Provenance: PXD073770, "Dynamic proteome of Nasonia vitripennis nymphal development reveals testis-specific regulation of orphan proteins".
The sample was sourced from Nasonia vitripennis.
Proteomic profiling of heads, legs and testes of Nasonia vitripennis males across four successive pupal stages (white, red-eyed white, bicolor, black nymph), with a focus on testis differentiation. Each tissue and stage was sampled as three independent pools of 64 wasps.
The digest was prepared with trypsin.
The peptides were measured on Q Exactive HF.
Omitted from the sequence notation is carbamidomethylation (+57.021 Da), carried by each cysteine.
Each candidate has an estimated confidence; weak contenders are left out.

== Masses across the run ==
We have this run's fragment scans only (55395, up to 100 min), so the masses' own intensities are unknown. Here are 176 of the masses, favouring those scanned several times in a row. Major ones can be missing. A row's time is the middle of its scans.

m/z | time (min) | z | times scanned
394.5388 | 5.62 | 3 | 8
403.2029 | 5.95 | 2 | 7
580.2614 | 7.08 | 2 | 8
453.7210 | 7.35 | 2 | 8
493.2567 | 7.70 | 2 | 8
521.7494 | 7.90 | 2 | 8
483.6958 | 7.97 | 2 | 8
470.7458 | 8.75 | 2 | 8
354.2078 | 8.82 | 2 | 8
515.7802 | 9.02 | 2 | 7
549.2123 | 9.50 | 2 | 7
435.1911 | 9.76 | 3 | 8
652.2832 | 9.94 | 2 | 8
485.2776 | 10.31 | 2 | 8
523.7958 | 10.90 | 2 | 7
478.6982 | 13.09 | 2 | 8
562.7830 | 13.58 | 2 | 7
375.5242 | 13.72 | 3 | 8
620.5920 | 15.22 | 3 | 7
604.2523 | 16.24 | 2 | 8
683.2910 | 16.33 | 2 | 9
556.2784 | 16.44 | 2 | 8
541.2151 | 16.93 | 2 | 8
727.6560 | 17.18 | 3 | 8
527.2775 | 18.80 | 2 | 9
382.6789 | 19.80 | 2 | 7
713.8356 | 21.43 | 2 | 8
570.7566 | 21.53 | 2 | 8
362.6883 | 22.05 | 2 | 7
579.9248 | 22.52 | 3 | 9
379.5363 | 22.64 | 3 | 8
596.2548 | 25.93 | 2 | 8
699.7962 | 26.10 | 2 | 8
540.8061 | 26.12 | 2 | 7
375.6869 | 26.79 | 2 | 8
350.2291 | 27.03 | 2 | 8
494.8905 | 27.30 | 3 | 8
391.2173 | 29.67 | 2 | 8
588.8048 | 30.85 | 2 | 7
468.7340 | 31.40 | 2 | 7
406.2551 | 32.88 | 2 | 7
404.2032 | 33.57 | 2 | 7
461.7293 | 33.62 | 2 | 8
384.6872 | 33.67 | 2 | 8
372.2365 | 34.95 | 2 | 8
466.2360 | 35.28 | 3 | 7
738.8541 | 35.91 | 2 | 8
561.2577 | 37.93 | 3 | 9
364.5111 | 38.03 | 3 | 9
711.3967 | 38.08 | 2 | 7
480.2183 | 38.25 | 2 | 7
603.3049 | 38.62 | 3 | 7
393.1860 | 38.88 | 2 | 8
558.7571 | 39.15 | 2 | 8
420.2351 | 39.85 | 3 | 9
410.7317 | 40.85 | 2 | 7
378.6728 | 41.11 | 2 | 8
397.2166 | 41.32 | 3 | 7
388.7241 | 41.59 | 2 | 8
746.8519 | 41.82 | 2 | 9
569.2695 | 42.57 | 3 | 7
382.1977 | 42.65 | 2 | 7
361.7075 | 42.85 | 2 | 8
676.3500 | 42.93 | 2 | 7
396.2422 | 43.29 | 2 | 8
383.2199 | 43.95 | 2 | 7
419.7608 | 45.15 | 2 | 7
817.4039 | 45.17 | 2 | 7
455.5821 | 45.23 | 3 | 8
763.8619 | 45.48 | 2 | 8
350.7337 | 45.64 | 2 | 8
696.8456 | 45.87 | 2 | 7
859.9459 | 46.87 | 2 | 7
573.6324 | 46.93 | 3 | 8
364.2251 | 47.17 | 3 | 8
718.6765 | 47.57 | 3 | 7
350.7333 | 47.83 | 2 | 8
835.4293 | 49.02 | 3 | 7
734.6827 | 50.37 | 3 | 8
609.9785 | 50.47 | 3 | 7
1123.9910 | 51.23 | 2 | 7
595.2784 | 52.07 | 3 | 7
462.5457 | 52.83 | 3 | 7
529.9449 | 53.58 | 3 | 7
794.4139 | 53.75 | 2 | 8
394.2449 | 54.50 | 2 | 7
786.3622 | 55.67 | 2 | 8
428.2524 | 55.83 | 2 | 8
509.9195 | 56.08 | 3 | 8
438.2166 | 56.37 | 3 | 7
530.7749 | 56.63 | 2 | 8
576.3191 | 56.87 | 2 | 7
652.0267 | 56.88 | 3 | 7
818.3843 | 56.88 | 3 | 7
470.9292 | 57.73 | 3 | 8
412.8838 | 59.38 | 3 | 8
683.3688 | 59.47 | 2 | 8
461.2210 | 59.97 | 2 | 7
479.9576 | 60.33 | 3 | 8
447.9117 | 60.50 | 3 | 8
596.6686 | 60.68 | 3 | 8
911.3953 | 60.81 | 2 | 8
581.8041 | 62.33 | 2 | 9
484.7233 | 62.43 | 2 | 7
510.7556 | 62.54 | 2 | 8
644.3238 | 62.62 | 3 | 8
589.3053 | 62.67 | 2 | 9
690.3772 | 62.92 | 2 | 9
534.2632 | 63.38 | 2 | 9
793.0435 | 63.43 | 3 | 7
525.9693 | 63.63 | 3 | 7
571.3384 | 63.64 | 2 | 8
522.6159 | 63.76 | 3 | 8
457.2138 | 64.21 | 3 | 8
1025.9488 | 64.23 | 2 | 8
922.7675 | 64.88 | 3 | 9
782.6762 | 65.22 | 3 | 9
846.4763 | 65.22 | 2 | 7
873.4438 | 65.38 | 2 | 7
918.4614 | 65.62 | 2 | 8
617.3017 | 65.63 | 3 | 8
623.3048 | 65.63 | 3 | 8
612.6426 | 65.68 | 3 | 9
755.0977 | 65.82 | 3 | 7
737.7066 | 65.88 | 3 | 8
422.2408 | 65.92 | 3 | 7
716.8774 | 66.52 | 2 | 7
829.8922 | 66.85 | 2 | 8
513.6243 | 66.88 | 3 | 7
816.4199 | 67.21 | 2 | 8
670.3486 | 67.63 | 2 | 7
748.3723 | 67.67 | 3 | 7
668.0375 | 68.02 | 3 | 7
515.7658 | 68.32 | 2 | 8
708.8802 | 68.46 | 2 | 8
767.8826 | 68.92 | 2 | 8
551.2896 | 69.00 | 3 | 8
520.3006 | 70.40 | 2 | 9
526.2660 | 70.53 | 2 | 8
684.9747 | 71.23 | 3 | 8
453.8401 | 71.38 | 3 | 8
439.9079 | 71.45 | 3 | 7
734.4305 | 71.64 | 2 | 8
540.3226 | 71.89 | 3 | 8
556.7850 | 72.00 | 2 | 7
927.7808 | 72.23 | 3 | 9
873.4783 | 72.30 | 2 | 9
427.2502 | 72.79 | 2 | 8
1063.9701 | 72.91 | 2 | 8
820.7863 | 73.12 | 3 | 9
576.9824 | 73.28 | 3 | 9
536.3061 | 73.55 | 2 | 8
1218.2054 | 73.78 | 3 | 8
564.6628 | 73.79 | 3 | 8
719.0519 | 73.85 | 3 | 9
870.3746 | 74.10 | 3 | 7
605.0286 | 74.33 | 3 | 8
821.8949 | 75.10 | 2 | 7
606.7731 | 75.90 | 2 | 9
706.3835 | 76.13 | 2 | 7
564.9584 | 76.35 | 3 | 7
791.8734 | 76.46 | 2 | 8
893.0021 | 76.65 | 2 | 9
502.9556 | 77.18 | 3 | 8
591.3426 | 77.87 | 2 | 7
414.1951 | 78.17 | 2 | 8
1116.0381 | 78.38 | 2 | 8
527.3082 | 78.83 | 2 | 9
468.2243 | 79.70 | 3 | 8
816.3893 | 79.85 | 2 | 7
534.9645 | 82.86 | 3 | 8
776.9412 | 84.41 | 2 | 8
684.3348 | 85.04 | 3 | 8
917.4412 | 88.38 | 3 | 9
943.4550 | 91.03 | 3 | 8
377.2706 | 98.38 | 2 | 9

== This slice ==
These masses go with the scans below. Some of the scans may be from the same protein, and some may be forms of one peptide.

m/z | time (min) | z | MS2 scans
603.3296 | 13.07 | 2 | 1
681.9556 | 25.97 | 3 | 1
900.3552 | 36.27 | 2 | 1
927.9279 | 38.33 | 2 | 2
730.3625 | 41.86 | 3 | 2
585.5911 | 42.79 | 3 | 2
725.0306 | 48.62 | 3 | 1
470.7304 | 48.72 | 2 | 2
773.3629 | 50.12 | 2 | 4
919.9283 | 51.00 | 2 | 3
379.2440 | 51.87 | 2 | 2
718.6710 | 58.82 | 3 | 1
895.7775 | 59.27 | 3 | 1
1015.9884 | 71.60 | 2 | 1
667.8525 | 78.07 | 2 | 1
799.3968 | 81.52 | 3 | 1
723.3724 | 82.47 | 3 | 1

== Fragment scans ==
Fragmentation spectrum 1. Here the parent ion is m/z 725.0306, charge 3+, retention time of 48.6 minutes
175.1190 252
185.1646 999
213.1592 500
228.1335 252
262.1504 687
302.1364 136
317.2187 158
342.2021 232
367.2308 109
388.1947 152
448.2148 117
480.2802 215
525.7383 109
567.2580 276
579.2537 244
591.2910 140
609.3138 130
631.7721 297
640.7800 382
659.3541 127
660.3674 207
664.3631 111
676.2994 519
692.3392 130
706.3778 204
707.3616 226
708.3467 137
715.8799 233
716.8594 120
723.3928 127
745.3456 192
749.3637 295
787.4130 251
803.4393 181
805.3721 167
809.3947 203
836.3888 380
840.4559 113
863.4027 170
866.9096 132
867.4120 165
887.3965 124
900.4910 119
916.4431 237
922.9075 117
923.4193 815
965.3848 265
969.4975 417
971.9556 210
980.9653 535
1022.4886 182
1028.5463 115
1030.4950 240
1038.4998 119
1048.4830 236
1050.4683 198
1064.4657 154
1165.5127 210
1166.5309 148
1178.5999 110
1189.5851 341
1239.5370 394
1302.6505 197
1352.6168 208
Matched peaks:
175.1190	y1 +R
262.1504	y2 +S
448.2148	y4 +AD
579.2537	y5 +M
692.3392	y6 +L
749.3637	y7 +G
836.3888	y8 +S
923.4193	y9 +S
1022.4886	y10 +V
1239.5370	y12 +GC
1352.6168	y13 +I
745.3456	y14 2+ +H
809.3947	y15 2+ +K
866.9096	y16 2+ +D
916.4431	y17 2+ +V
980.9653	y18 2+ +E
1030.4950	y19 2+ +V
213.1592	b2 +IV
342.2021	b3 +E
971.9556	y18-H2O 2+
803.4393	b7-H2O
185.1646	a2
867.4120	y16 2+ M+1
Candidates, best first: {"IVEVDKHIGCVSSGLMADSR": "very strong"}
Likely co-fragmented peptide: M[Oxidation]REIIQIQVGQCGNQIGSK, charge 3, m/z 725.71; its peaks: b5 659.3541, b6 787.4130, y8 863.4027, b7 900.4910, b8 1028.5463, y10 1048.4830

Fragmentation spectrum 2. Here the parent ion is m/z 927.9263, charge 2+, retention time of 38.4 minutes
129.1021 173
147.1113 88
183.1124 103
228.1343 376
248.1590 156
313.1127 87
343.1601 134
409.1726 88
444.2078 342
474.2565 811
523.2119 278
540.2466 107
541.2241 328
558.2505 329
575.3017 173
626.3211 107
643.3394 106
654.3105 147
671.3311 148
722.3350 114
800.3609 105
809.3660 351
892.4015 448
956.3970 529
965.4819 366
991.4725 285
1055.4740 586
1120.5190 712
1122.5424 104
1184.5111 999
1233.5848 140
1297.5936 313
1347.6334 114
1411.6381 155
Matched peaks:
147.1113	y1 +K
248.1590	y2 +T
474.2565	y4 +PE
575.3017	y5 +T
722.3350	y6 +M[Oxidation]
809.3660	y7 +S
956.3970	y8 +M[Oxidation]
1055.4740	y9 +V
1184.5111	y10 +E
1297.5936	y11 +I
1411.6381	y12 +N
228.1343	b2 +LN
343.1601	b3 +D
444.2078	b4 +T
558.2505	b5 +N
671.3311	b6 +I
129.1021	y1-H2O
892.4015	y8-CH4SO
991.4725	y9-CH4SO
1120.5190	y10-CH4SO
1347.6334	y12-CH4SO
541.2241	b5-NH3
654.3105	b6-NH3
643.3394	a6
Candidates, best first: {"LNDTNIEVM[Oxidation]SM[Oxidation]TPETK": "very strong"}

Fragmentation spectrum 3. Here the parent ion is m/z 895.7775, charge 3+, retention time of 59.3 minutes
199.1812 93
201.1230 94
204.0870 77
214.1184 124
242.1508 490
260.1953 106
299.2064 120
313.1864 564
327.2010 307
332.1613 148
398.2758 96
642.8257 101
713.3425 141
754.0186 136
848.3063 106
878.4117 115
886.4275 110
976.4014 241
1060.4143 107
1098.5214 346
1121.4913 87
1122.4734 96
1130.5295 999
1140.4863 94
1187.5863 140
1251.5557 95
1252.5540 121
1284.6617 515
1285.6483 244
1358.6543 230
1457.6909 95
Matched peaks:
260.1953	y2 +LK
1187.5863	y10
1284.6617	y11 +P
642.8257	y11 2+
1130.5295	y20 2+
242.1508	b3 +VAA
313.1864	b4 +A
1098.5214	y20-CH4SO 2+
214.1184	internal AAA
327.2010	internal AAAL
Candidates, best first: {"VAAALPGM[Oxidation]DSTENKPPEDMQEVVLK": "strong"}

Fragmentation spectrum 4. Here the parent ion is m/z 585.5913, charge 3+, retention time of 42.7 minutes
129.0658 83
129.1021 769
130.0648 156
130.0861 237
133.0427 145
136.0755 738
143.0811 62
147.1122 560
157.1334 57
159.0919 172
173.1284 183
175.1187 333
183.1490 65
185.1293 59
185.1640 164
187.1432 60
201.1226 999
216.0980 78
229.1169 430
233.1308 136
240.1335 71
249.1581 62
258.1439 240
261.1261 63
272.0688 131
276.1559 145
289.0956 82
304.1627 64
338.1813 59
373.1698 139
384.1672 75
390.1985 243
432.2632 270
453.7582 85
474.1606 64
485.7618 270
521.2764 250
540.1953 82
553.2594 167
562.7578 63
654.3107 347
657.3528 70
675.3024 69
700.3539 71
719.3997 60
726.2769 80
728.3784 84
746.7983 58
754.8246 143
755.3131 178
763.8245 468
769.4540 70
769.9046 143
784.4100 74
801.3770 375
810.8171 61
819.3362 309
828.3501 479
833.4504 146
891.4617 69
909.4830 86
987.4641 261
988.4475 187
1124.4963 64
Matched peaks:
147.1122	y1 +K
276.1559	y2 +E
390.1985	y3 +N
553.2594	y4 +Y
654.3107	y5 +T
801.3770	y6 +F
987.4641	y7 +W
1124.4963	y8 +H
562.7578	y8 2+
763.8245	y11 2+ +CQN
828.3501	y12 2+ +E
229.1169	b2 +VE
129.1021	y1-H2O
130.0861	y1-NH3
258.1439	y2-H2O
373.1698	y3-NH3
675.3024	y10-NH3 2+
754.8246	y11-H2O 2+
755.3131	y11-NH3 2+
819.3362	y12-H2O 2+
201.1226	a2
289.0956	internal CQ
540.1953	internal CQNH
133.0427	C(cam) immonium
136.0755	Y immonium
159.0919	W immonium
Candidates, best first: {"VECQNHWFTYNEK": "very strong"}

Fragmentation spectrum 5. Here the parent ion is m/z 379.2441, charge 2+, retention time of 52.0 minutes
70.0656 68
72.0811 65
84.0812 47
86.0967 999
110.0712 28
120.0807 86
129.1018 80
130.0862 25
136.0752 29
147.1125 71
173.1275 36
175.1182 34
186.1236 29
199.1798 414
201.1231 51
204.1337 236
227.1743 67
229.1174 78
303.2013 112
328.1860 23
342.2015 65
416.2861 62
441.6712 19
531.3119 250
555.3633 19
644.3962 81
Matched peaks:
147.1125	y1 +K
204.1337	y2 +G
303.2013	y3 +V
416.2861	y4 +L
531.3119	y5 +D
644.3962	y6 +L
227.1743	b2 +LL
342.2015	b3 +D
129.1018	y1-H2O
130.0862	y1-NH3
186.1236	y2-H2O
199.1798	a2
201.1231	internal LD-CO
229.1174	internal LD
328.1860	internal DLV
72.0811	V immonium
84.0812	K-NH3 immonium
86.0967	L/I immonium
Candidates, best first: {"LLDLVGK": "moderate", "LIDLVGK": "very weak"}
The I/L forms fit the peaks equally well.

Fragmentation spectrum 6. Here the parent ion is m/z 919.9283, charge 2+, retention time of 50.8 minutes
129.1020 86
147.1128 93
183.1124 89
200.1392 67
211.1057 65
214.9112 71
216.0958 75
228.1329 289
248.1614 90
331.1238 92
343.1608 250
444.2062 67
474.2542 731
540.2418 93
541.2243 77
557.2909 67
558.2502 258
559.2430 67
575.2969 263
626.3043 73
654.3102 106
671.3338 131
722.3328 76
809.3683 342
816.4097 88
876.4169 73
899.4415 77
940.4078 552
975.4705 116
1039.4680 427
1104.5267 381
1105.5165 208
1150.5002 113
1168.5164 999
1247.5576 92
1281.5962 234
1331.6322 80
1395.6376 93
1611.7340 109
Compared with scan 2, this peptide measures about 16.00 Da lighter. The peaks in common include that scan's b5, b6, y1, y2, y4, y5, y6 and y7. Moved by the same mass: scan 2's y8 to 940.4078, y9 to 1039.4680, y10 to 1168.5164, y11 to 1281.5962, y12 to 1395.6376.
Matched peaks:
147.1128	y1 +K
248.1614	y2 +T
474.2542	y4 +PE
575.2969	y5 +T
722.3328	y6 +M[Oxidation]
809.3683	y7 +S
940.4078	y8 +M
1039.4680	y9 +V
1168.5164	y10 +E
1281.5962	y11 +I
1395.6376	y12 +N
1611.7340	y14 +DT
228.1329	b2 +LN
343.1608	b3 +D
444.2062	b4 +T
558.2502	b5 +N
671.3338	b6 +I
899.4415	b8 +EV
129.1020	y1-H2O
557.2909	y5-H2O
975.4705	y9-CH4SO
1104.5267	y10-CH4SO
1150.5002	y10-H2O
211.1057	b2-NH3
540.2418	b5-H2O
541.2243	b5-NH3
654.3102	b6-NH3
200.1392	a2
216.0958	internal TN
331.1238	internal NDT
Candidates, best first: {"LNDTNIEVMSM[Oxidation]TPETK": "very strong"}

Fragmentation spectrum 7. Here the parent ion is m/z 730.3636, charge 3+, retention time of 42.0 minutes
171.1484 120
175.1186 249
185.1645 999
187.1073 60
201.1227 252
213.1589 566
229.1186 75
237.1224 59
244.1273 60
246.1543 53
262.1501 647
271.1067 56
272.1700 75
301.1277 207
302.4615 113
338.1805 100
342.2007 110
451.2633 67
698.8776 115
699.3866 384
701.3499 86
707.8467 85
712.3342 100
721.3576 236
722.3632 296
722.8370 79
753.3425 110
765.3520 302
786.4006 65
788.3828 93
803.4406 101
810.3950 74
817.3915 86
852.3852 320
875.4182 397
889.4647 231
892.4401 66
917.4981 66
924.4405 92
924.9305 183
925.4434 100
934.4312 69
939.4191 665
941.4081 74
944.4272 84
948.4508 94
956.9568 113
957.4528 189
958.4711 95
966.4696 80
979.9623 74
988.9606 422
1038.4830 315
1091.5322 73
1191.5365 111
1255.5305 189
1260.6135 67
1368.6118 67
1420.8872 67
Against scan 1, the neutral mass is about 16.00 Da heavier. Shared peaks include that scan's b2, b3, y1 and y2. Moved by the same mass: that scan's y7 to 765.3520, y8 to 852.3852, y9 to 939.4191, y10 to 1038.4830, y12 to 1255.5305.
Matched peaks:
175.1186	y1 +R
262.1501	y2 +S
765.3520	y7
852.3852	y8 +S
939.4191	y9 +S
1038.4830	y10 +V
1255.5305	y12 +GC
1368.6118	y13 +I
753.3425	y14 2+ +H
817.3915	y15 2+ +K
924.4405	y17 2+ +VD
988.9606	y18 2+ +E
213.1589	b2 +IV
342.2007	b3 +E
788.3828	y8-CH4SO
875.4182	y9-CH4SO
1191.5365	y12-CH4SO
892.4401	y17-CH4SO 2+
956.9568	y18-CH4SO 2+
979.9623	y18-H2O 2+
803.4406	b7-H2O
917.4981	b8-NH3
185.1645	a2
187.1073	internal VS
201.1227	internal VE-CO
229.1186	internal VE
244.1273	internal DK
957.4528	y18-CH4SO 2+ M+1
Candidates, best first: {"IVEVDKHIGCVSSGLM[Oxidation]ADSR": "very strong"}

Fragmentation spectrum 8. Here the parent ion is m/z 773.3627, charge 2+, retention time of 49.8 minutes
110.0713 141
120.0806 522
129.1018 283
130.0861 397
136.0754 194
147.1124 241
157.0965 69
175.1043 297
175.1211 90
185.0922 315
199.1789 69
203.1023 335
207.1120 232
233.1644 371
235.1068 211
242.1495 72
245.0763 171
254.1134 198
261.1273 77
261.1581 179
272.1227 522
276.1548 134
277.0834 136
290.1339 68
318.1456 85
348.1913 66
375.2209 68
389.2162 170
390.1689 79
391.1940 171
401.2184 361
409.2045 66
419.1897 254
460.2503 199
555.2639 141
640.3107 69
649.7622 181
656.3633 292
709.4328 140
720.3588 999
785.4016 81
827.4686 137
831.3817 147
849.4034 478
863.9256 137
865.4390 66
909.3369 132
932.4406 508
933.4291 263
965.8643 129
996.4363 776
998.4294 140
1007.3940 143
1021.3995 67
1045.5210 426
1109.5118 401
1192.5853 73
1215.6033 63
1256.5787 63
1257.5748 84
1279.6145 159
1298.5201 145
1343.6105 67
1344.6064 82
Matched peaks:
147.1124	y1 +K
276.1548	y2 +E
375.2209	y3 +V
720.3588	y6 +PTM[Oxidation]
849.4034	y7 +E
996.4363	y8 +M[Oxidation]
1109.5118	y9 +L
555.2639	y9 2+
1256.5787	y10 +F
1343.6105	y11 +S
203.1023	b2 +TT
290.1339	b3 +S
129.1018	y1-H2O
130.0861	y1-NH3
656.3633	y6-CH4SO
785.4016	y7-CH4SO
831.3817	y7-H2O
932.4406	y8-CH4SO
1045.5210	y9-CH4SO
1192.5853	y10-CH4SO
1279.6145	y11-CH4SO
185.0922	b2-H2O
272.1227	b3-H2O
419.1897	b4-H2O
207.1120	internal SF-CO
235.1068	internal SF
261.1273	internal LM[Oxidation]
277.0834	internal M[Oxidation]E
348.1913	internal SFL
390.1689	internal LM[Oxidation]E
120.0806	F immonium
1257.5748	y10 M+1
1344.6064	y11 M+1
Candidates, best first: {"TTSFLM[Oxidation]EPTM[Oxidation]VEK": "very strong"}
Likely co-fragmented peptide: FLQLCDDEPGHDDSDDSPTR, charge 3, m/z 773.65; its peaks: b2 261.1581, b3 389.2162, y4 460.2503, y9 1007.3940, y12 1298.5201

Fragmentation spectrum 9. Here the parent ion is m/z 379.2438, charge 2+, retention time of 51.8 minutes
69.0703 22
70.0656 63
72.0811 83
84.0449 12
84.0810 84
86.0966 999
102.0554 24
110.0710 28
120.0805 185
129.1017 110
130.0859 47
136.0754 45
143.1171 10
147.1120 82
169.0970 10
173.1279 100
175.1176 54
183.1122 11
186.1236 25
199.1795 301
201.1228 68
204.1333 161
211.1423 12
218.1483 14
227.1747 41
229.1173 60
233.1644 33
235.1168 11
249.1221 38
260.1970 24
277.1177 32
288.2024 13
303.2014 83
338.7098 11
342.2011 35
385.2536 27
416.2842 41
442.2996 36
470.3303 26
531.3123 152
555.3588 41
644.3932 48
Matched peaks:
147.1120	y1 +K
204.1333	y2 +G
303.2014	y3 +V
416.2842	y4 +L
531.3123	y5 +D
644.3932	y6 +L
227.1747	b2 +LL
342.2011	b3 +D
129.1017	y1-H2O
130.0859	y1-NH3
186.1236	y2-H2O
199.1795	a2
201.1228	internal LD-CO
229.1173	internal LD
72.0811	V immonium
84.0810	K-NH3 immonium
86.0966	L/I immonium
Candidates, best first: {"LLDLVGK": "moderate", "LIDLVGK": "very weak"}
The I/L forms fit the peaks equally well.

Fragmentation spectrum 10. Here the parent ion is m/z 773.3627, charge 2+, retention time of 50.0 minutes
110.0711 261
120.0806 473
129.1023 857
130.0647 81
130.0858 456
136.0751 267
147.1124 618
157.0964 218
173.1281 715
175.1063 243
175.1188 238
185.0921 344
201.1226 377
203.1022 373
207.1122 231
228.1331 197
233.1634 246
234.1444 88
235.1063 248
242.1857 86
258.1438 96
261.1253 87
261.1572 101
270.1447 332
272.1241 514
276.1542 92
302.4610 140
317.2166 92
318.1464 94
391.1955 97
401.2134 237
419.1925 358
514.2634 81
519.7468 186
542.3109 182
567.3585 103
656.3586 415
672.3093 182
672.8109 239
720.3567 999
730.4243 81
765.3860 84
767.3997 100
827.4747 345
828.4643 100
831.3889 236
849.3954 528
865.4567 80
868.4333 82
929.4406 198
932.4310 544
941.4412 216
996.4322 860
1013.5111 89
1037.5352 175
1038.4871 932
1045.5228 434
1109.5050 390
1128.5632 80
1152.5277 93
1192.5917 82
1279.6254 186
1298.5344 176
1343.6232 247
Same precursor as scan 8 and at about the same time. The peaks in common include scan 8's b2, y1, y2, y6, y7, y8, y9 and y11.
Matched peaks:
147.1124	y1 +K
276.1542	y2 +E
720.3567	y6
849.3954	y7 +E
996.4322	y8 +M[Oxidation]
1109.5050	y9 +L
1343.6232	y11 +SF
672.3093	y11 2+
203.1022	b2 +TT
129.1023	y1-H2O
130.0858	y1-NH3
258.1438	y2-H2O
656.3586	y6-CH4SO
831.3889	y7-H2O
932.4310	y8-CH4SO
1045.5228	y9-CH4SO
1192.5917	y10-CH4SO
1279.6254	y11-CH4SO
185.0921	b2-H2O
272.1241	b3-H2O
419.1925	b4-H2O
175.1063	a2
120.0806	F immonium
672.8109	y11 2+ M+1
Candidates, best first: {"TTSFLM[Oxidation]EPTM[Oxidation]VEK": "very strong"}

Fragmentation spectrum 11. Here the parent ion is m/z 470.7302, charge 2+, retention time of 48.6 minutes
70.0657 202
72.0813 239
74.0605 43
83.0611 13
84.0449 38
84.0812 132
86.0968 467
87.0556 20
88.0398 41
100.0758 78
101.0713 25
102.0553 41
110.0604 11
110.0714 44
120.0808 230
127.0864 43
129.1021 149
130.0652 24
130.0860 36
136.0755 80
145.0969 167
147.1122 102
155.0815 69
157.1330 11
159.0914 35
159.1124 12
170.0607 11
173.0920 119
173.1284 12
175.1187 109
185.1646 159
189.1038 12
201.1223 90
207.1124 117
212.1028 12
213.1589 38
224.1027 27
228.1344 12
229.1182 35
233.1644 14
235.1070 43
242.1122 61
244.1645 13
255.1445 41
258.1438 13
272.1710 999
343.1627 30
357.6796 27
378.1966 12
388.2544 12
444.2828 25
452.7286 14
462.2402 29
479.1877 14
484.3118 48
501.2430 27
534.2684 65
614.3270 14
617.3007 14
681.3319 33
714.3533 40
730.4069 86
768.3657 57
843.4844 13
Matched peaks:
175.1187	y1 +R
272.1710	y2 +P
534.2684	y4 +FD
681.3319	y5 +F
768.3657	y6 +S
173.0920	b2 +AT
255.1445	y2-NH3
155.0815	b2-H2O
242.1122	b3-H2O
145.0969	a2
207.1124	internal SF-CO
235.1070	internal SF
70.0657	P immonium
74.0605	T immonium
88.0398	D immonium
120.0808	F immonium
Candidates, best first: {"ATSFFDPR": "very strong"}

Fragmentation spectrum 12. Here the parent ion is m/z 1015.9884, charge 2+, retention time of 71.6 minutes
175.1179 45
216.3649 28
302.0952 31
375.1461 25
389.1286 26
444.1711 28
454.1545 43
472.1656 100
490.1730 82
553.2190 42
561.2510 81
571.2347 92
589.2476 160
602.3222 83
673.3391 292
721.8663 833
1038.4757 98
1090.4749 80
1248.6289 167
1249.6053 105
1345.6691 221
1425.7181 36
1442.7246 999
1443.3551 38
Matched peaks:
175.1179	y1 +R
602.3222	y5
1038.4757	y9
1248.6289	y11 +PI
1345.6691	y12 +P
673.3391	y12 2+
1442.7246	y13 +P
721.8663	y13 2+
375.1461	b4
490.1730	b5 +D
589.2476	b6 +V
1425.7181	y13-NH3
472.1656	b5-H2O
571.2347	b6-H2O
561.2510	a6
302.0952	internal GED
389.1286	internal SGED
Candidates, best first: {"TSGEDVPPPISSFDEANLR": "strong"}

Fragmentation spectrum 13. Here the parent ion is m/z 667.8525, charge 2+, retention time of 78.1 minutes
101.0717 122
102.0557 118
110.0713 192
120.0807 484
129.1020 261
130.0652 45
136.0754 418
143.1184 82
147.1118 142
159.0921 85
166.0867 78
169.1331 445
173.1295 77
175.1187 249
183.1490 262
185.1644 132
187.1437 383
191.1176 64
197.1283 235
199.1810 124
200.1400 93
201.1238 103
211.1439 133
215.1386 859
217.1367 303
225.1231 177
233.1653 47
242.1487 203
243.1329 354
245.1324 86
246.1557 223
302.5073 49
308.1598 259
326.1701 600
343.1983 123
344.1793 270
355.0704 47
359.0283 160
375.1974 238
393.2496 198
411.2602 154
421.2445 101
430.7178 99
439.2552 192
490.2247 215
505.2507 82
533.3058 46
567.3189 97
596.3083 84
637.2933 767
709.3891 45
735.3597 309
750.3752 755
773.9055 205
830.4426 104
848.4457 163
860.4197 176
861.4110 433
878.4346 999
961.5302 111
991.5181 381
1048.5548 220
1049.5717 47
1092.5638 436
Matched peaks:
175.1187	y1 +R
246.1557	y2 +A
375.1974	y3 +E
490.2247	y4 +D
637.2933	y5 +F
750.3752	y6 +I
878.4346	y7 +Q
991.5181	y8 +I
1092.5638	y9 +T
243.1329	b2 +EL
344.1793	b3 +T
860.4197	y7-H2O
861.4110	y7-NH3
430.7178	y7-H2O 2+
225.1231	b2-H2O
326.1701	b3-H2O
439.2552	b4-H2O
102.0557	a1
215.1386	a2
242.1487	internal IQ
343.1983	internal TIQ
101.0717	Q immonium
120.0807	F immonium
Candidates, best first: {"ELTIQIFDEAR": "very strong"}

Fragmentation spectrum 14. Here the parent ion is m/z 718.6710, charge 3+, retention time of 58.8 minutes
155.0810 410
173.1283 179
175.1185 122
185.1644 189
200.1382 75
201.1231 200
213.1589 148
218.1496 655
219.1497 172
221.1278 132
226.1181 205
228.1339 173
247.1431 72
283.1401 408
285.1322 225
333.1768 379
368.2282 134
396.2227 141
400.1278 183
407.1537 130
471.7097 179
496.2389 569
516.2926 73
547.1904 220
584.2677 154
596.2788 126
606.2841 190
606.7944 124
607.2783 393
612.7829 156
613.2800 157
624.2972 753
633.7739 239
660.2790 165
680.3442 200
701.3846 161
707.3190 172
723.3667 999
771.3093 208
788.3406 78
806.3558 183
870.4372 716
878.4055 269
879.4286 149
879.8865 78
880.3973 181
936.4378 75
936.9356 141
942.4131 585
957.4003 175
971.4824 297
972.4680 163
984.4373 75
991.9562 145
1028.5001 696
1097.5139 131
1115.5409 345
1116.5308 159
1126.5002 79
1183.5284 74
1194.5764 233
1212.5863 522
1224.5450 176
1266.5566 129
Matched peaks:
218.1496	y2 +AK
333.1768	y3 +D
496.2389	y4 +Y
624.2972	y5 +Q
723.3667	y6 +V
870.4372	y7 +F
971.4824	y8 +T
1028.5001	y9 +G
1115.5409	y10 +S
1212.5863	y11 +P
606.7944	y11 2+
806.3558	y14 2+ +HM[Oxidation]D
879.8865	y15 2+ +F
936.4378	y16 2+ +L
155.0810	b2 +GP
283.1401	b3 +Q
396.2227	b4 +L
680.3442	b6 +FH
942.4131	b8 +M[Oxidation]D
471.7097	b8 2+
1126.5002	b10 +PS
1183.5284	b11 +G
200.1382	y2-H2O
201.1231	y2-NH3
606.2841	y5-H2O
607.2783	y5-NH3
1097.5139	y10-H2O
1194.5764	y11-H2O
991.9562	y17-NH3 2+
1266.5566	b12-H2O
633.7739	b12-H2O 2+
707.3190	b13-H2O 2+
368.2282	a4
219.1497	internal FV-CO
226.1181	internal PQ
228.1339	internal VQ
247.1431	internal FV
285.1322	internal FH
400.1278	internal HM[Oxidation]D
407.1537	internal QYD
936.9356	y16 2+ M+1
Candidates, best first: {"GPQLFHM[Oxidation]DPSGTFVQYDAK": "very strong"}

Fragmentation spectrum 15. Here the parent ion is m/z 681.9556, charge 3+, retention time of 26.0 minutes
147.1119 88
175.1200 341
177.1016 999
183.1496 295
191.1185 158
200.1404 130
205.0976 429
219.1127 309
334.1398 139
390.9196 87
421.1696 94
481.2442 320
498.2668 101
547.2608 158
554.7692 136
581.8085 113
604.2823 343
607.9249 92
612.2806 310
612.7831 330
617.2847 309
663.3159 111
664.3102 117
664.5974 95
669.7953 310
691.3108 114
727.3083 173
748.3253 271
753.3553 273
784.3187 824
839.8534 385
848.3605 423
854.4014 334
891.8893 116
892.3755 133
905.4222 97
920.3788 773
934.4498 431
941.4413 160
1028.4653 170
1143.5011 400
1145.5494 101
Matched peaks:
175.1200	y1 +R
547.2608	y7
604.2823	y8 +G
691.3108	y9 +S
554.7692	y13 2+
612.2806	y14 2+ +D
669.7953	y15 2+ +D
727.3083	y16 2+ +D
848.3605	y18 2+ +QN
920.3788	y20 2+ +GS
205.0976	b2 +GF
839.8534	y18-NH3 2+
177.1016	a2
612.7831	y14 2+ M+1
Candidates, best first: {"GFGSQNDDDRGFGSGGGGGGSR": "very strong"}

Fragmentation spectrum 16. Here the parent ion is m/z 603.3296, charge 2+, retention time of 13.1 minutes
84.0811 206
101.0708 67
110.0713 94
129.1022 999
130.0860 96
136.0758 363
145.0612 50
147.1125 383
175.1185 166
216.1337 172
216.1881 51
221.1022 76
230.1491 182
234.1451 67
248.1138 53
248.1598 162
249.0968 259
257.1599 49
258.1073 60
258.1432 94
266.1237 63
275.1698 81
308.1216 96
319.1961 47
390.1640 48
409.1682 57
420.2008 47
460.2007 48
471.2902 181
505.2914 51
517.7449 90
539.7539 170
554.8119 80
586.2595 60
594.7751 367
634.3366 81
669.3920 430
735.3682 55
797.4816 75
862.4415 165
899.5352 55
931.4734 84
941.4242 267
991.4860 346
Matched peaks:
147.1125	y1 +K
275.1698	y2 +Q
471.2902	y4 +PV
669.3920	y6 +PT
797.4816	y7 +K
145.0612	b2 +SG
308.1216	b3 +Y
409.1682	b4 +T
735.3682	b7 +KPT
931.4734	b9 +PV
129.1022	y1-H2O
130.0860	y1-NH3
257.1599	y2-H2O
258.1432	y2-NH3
84.0811	K-NH3 immonium
101.0708	Q immonium
136.0758	Y immonium
Candidates, best first: {"SGYTKPTPVQK": "very strong"}

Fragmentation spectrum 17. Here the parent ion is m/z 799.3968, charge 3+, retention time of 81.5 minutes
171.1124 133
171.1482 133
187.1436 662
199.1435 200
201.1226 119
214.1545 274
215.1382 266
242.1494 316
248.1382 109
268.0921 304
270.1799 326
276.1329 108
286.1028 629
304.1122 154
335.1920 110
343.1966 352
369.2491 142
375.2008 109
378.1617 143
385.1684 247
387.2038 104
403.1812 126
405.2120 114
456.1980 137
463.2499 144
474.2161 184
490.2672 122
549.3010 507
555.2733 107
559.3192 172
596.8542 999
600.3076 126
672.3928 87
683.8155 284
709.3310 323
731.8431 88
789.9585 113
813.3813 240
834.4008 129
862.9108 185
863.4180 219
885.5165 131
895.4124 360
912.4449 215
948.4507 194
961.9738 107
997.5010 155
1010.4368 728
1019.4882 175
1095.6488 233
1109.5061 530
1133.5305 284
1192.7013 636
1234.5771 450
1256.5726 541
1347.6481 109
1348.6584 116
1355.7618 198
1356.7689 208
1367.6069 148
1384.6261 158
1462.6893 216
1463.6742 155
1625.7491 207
Matched peaks:
335.1920	y3 +TSK
463.2499	y4 +Q
600.3076	y5 +H
834.4008	y7 +SF
948.4507	y8 +N
1019.4882	y9 +A
1133.5305	y10 +N
1234.5771	y11 +T
1347.6481	y12 +I
1462.6893	y13 +D
731.8431	y13 2+
1625.7491	y14 +Y
813.3813	y14 2+
862.9108	y15 2+ +V
912.4449	y16 2+ +V
961.9738	y17 2+ +V
997.5010	y18 2+ +A
304.1122	b3 +DST
403.1812	b4 +V
474.2161	b5 +A
286.1028	b3-H2O
385.1684	b4-H2O
555.2733	b6-H2O
270.1799	internal VAV
369.2491	internal VAVV
378.1617	internal VYD
863.4180	y15 2+ M+1
1348.6584	y12 M+1
Candidates, best first: {"DSTVAVVVYDITNANSFHQTSK": "very strong"}
Likely co-fragmented peptide: TIQFVDWCPTGFK, charge 2, m/z 799.89; its peaks: b2 215.1382, b3 343.1966, b4 490.2672, y5 549.3010, y6 709.3310, y7 895.4124, y8 1010.4368, y9 1109.5061, y10 1256.5726, y11 1384.6261

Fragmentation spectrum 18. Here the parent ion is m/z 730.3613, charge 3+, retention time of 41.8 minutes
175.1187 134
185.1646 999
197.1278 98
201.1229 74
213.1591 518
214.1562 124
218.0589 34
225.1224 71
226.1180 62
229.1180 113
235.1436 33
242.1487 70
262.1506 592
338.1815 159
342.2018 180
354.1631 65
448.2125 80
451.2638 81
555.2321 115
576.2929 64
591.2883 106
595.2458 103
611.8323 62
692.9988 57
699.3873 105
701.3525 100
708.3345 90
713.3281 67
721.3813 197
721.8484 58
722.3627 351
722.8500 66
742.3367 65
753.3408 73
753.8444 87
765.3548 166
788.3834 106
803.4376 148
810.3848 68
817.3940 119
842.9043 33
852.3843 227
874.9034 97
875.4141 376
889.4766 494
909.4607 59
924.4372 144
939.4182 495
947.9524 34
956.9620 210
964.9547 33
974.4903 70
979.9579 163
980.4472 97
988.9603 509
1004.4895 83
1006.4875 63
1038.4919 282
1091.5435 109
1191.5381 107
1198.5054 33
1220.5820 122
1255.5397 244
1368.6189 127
Same precursor as scan 7 and at about the same time. Recurring here: scan 7's y9, y10, y12, y13, y14 2+, y15 2+, y17 2+ and y18 2+.
Matched peaks:
175.1187	y1 +R
262.1506	y2 +S
448.2125	y4 +AD
595.2458	y5 +M[Oxidation]
708.3345	y6 +L
765.3548	y7 +G
852.3843	y8 +S
939.4182	y9 +S
1038.4919	y10 +V
1198.5054	y11 +C
1255.5397	y12 +G
1368.6189	y13 +I
753.3408	y14 2+ +H
817.3940	y15 2+ +K
874.9034	y16 2+ +D
924.4372	y17 2+ +V
988.9603	y18 2+ +E
213.1591	b2 +IV
342.2018	b3 +E
576.2929	b10 2+
701.3525	y7-CH4SO
788.3834	y8-CH4SO
875.4141	y9-CH4SO
974.4903	y10-CH4SO
1191.5381	y12-CH4SO
842.9043	y16-CH4SO 2+
956.9620	y18-CH4SO 2+
979.9579	y18-H2O 2+
980.4472	y18-NH3 2+
803.4376	b7-H2O
185.1646	a2
201.1229	internal VE-CO
218.0589	internal GC
229.1180	internal VE
753.8444	y14 2+ M+1
Candidates, best first: {"IVEVDKHIGCVSSGLM[Oxidation]ADSR": "very strong"}

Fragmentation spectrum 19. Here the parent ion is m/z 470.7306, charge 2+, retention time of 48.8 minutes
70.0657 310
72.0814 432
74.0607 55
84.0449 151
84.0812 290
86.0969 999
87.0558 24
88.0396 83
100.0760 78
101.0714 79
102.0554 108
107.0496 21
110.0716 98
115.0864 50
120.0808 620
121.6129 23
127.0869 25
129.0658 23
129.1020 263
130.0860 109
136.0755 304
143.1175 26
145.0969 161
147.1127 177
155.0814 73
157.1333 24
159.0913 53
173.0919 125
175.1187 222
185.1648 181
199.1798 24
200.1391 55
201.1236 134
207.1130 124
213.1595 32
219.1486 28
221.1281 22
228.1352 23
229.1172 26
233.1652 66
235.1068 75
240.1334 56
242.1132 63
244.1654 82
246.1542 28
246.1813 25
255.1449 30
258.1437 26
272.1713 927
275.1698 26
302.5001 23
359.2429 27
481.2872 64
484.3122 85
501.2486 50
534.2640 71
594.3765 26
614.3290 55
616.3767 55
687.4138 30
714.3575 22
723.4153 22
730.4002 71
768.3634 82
The same precursor as scan 11 and at about the same time. Recurring here: scan 11's b2, y1, y2, y4 and y6.
Matched peaks:
175.1187	y1 +R
272.1713	y2 +P
534.2640	y4 +FD
768.3634	y6 +SF
173.0919	b2 +AT
255.1449	y2-NH3
155.0814	b2-H2O
242.1132	b3-H2O
145.0969	a2
70.0657	P immonium
74.0607	T immonium
88.0396	D immonium
120.0808	F immonium
Candidates, best first: {"ATSFFDPR": "very strong"}

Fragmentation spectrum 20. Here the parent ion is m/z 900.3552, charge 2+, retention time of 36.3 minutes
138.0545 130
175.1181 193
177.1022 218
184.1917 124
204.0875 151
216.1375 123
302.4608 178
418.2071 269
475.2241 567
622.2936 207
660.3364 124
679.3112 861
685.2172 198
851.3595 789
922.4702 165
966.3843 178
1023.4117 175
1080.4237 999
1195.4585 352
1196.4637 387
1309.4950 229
Matched peaks:
175.1181	y1 +R
418.2071	y4 +GGE
475.2241	y5 +G
622.2936	y6 +F
679.3112	y7 +G
851.3595	y9 +GD
966.3843	y10 +D
1023.4117	y11 +G
1080.4237	y12 +G
1195.4585	y13 +D
1309.4950	y14 +N
177.1022	a2
1196.4637	y13 M+1
Candidates, best first: {"GFGNNNDGGDGDGFGGGER picked at isotope +1": "very strong"}

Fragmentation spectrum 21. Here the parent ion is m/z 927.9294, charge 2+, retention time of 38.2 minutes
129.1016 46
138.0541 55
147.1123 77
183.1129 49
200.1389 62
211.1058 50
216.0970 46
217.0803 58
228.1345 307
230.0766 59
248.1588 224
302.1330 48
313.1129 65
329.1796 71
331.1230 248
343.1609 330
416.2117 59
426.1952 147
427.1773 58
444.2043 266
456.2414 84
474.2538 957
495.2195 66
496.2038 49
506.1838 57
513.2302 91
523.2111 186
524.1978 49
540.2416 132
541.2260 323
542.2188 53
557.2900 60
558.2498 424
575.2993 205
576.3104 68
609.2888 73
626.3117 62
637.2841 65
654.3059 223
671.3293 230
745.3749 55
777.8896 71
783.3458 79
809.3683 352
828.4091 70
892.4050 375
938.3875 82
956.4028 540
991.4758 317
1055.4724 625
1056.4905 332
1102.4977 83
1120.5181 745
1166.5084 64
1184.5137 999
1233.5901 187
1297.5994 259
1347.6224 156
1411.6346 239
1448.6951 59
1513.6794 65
The same precursor as scan 2 and at about the same time. The peaks in common include that scan's y4, y5, y7, y8, y9, y10, y11 and y12.
Matched peaks:
147.1123	y1 +K
248.1588	y2 +T
474.2538	y4 +PE
575.2993	y5 +T
809.3683	y7 +SM[Oxidation]
956.4028	y8 +M[Oxidation]
1055.4724	y9 +V
1184.5137	y10 +E
1297.5994	y11 +I
1411.6346	y12 +N
228.1345	b2 +LN
343.1609	b3 +D
444.2043	b4 +T
558.2498	b5 +N
671.3293	b6 +I
129.1016	y1-H2O
456.2414	y4-H2O
557.2900	y5-H2O
745.3749	y7-CH4SO
892.4050	y8-CH4SO
938.3875	y8-H2O
991.4758	y9-CH4SO
1120.5181	y10-CH4SO
1166.5084	y10-H2O
1448.6951	y13-CH4SO
211.1058	b2-NH3
426.1952	b4-H2O
427.1773	b4-NH3
540.2416	b5-H2O
541.2260	b5-NH3
654.3059	b6-NH3
783.3458	b7-NH3
200.1389	a2
416.2117	a4
216.0970	internal TN
217.0803	internal DT
230.0766	internal ND
313.1129	internal NDT-H2O
329.1796	internal TNI
331.1230	internal NDT
Candidates, best first: {"LNDTNIEVM[Oxidation]SM[Oxidation]TPETK": "very strong"}

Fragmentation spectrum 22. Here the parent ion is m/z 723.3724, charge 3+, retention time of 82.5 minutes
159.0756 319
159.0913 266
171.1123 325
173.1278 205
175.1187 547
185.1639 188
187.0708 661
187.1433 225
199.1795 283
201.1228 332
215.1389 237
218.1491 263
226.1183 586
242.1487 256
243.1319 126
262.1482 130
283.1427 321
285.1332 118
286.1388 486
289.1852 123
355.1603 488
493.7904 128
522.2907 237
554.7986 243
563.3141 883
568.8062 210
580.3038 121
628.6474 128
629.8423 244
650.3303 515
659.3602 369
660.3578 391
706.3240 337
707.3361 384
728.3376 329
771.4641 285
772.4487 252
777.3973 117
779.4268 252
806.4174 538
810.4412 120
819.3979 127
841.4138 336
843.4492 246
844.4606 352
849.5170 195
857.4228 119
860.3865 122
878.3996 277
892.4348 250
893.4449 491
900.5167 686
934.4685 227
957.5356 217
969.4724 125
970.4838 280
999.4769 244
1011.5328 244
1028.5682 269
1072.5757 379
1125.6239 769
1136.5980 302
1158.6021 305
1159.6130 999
Matched peaks:
218.1491	y2 +AK
289.1852	y3 +A
771.4641	y7
900.5167	y8 +E
1028.5682	y9 +Q
1125.6239	y10 +P
563.3141	y10 2+
201.1228	y2-NH3
1011.5328	y9-NH3
554.7986	y10-NH3 2+
706.3240	b6-H2O
878.3996	b8-H2O
355.1603	internal PQE
Candidates, best first: {"QTLM[Oxidation]FSATFPQEIQQLAAK": "strong"}

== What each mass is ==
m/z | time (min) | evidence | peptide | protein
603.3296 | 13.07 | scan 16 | SGYTKPTPVQK | RNA helicase (A0A7M7G4Z2)
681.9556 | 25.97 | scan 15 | GFGSQNDDDRGFGSGGGGGGSR | RNA helicase (A0A7M7G4Z2)
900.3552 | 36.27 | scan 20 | GFGNNNDGGDGDGFGGGER picked at isotope +1 | RNA helicase (A0A7M7G4Z2)
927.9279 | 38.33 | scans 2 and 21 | LNDTNIEVM[Oxidation]SM[Oxidation]TPETK | Proteasome subunit alpha type (A0A7M7QGY6)
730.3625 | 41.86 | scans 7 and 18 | IVEVDKHIGCVSSGLM[Oxidation]ADSR | Proteasome subunit alpha type (A0A7M7QGY6)
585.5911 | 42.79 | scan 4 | VECQNHWFTYNEK | Proteasome subunit alpha type (A0A7M7QGY6)
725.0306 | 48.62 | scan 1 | IVEVDKHIGCVSSGLMADSR | Proteasome subunit alpha type (A0A7M7QGY6)
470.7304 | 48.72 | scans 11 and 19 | ATSFFDPR | RNA helicase (A0A7M7G4Z2)
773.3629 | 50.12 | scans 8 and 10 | TTSFLM[Oxidation]EPTM[Oxidation]VEK | Proteasome subunit alpha type (A0A7M7QGY6)
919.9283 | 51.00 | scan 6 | LNDTNIEVMSM[Oxidation]TPETK | Proteasome subunit alpha type (A0A7M7QGY6)
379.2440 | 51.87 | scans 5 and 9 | LLDLVGK (I or L uncertain) | RNA helicase (A0A7M7G4Z2)
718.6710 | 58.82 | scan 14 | GPQLFHM[Oxidation]DPSGTFVQYDAK | Proteasome subunit alpha type (A0A7M7QGY6)
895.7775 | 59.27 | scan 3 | VAAALPGM[Oxidation]DSTENKPPEDMQEVVLK | Rab6 (A0A7M7G5U7)
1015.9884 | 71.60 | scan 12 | TSGEDVPPPISSFDEANLR | RNA helicase (A0A7M7G4Z2)
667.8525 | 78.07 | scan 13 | ELTIQIFDEAR | RNA helicase (A0A7M7G4Z2)
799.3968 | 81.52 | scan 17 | DSTVAVVVYDITNANSFHQTSK | Rab6 (A0A7M7G5U7)
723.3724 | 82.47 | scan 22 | QTLM[Oxidation]FSATFPQEIQQLAAK | RNA helicase (A0A7M7G4Z2)

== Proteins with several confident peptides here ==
- Scans 1, 2, 4, 6, 7, 8, 10, 14, 18 and 21: 5 peptides of Proteasome subunit alpha type (100114609, A0A7M7QGY6). These scans cover residues 54-86, 94-106, 150-168 and 210-225 of its 242 residues.
- Scans 3 and 17: 2 peptides of Rab6 (A0A7M7G5U7). These scans cover residues 85-106 and 170-194 of its 209 residues.
- Scans 5, 9, 11, 12, 13, 15, 16, 19, 20 and 22: 8 peptides of RNA helicase (A0A7M7G4Z2). These scans cover residues 247-268, 277-295, 425-443, 453-463, 525-535, 575-581, 625-643 and 792-799 of its 865 residues.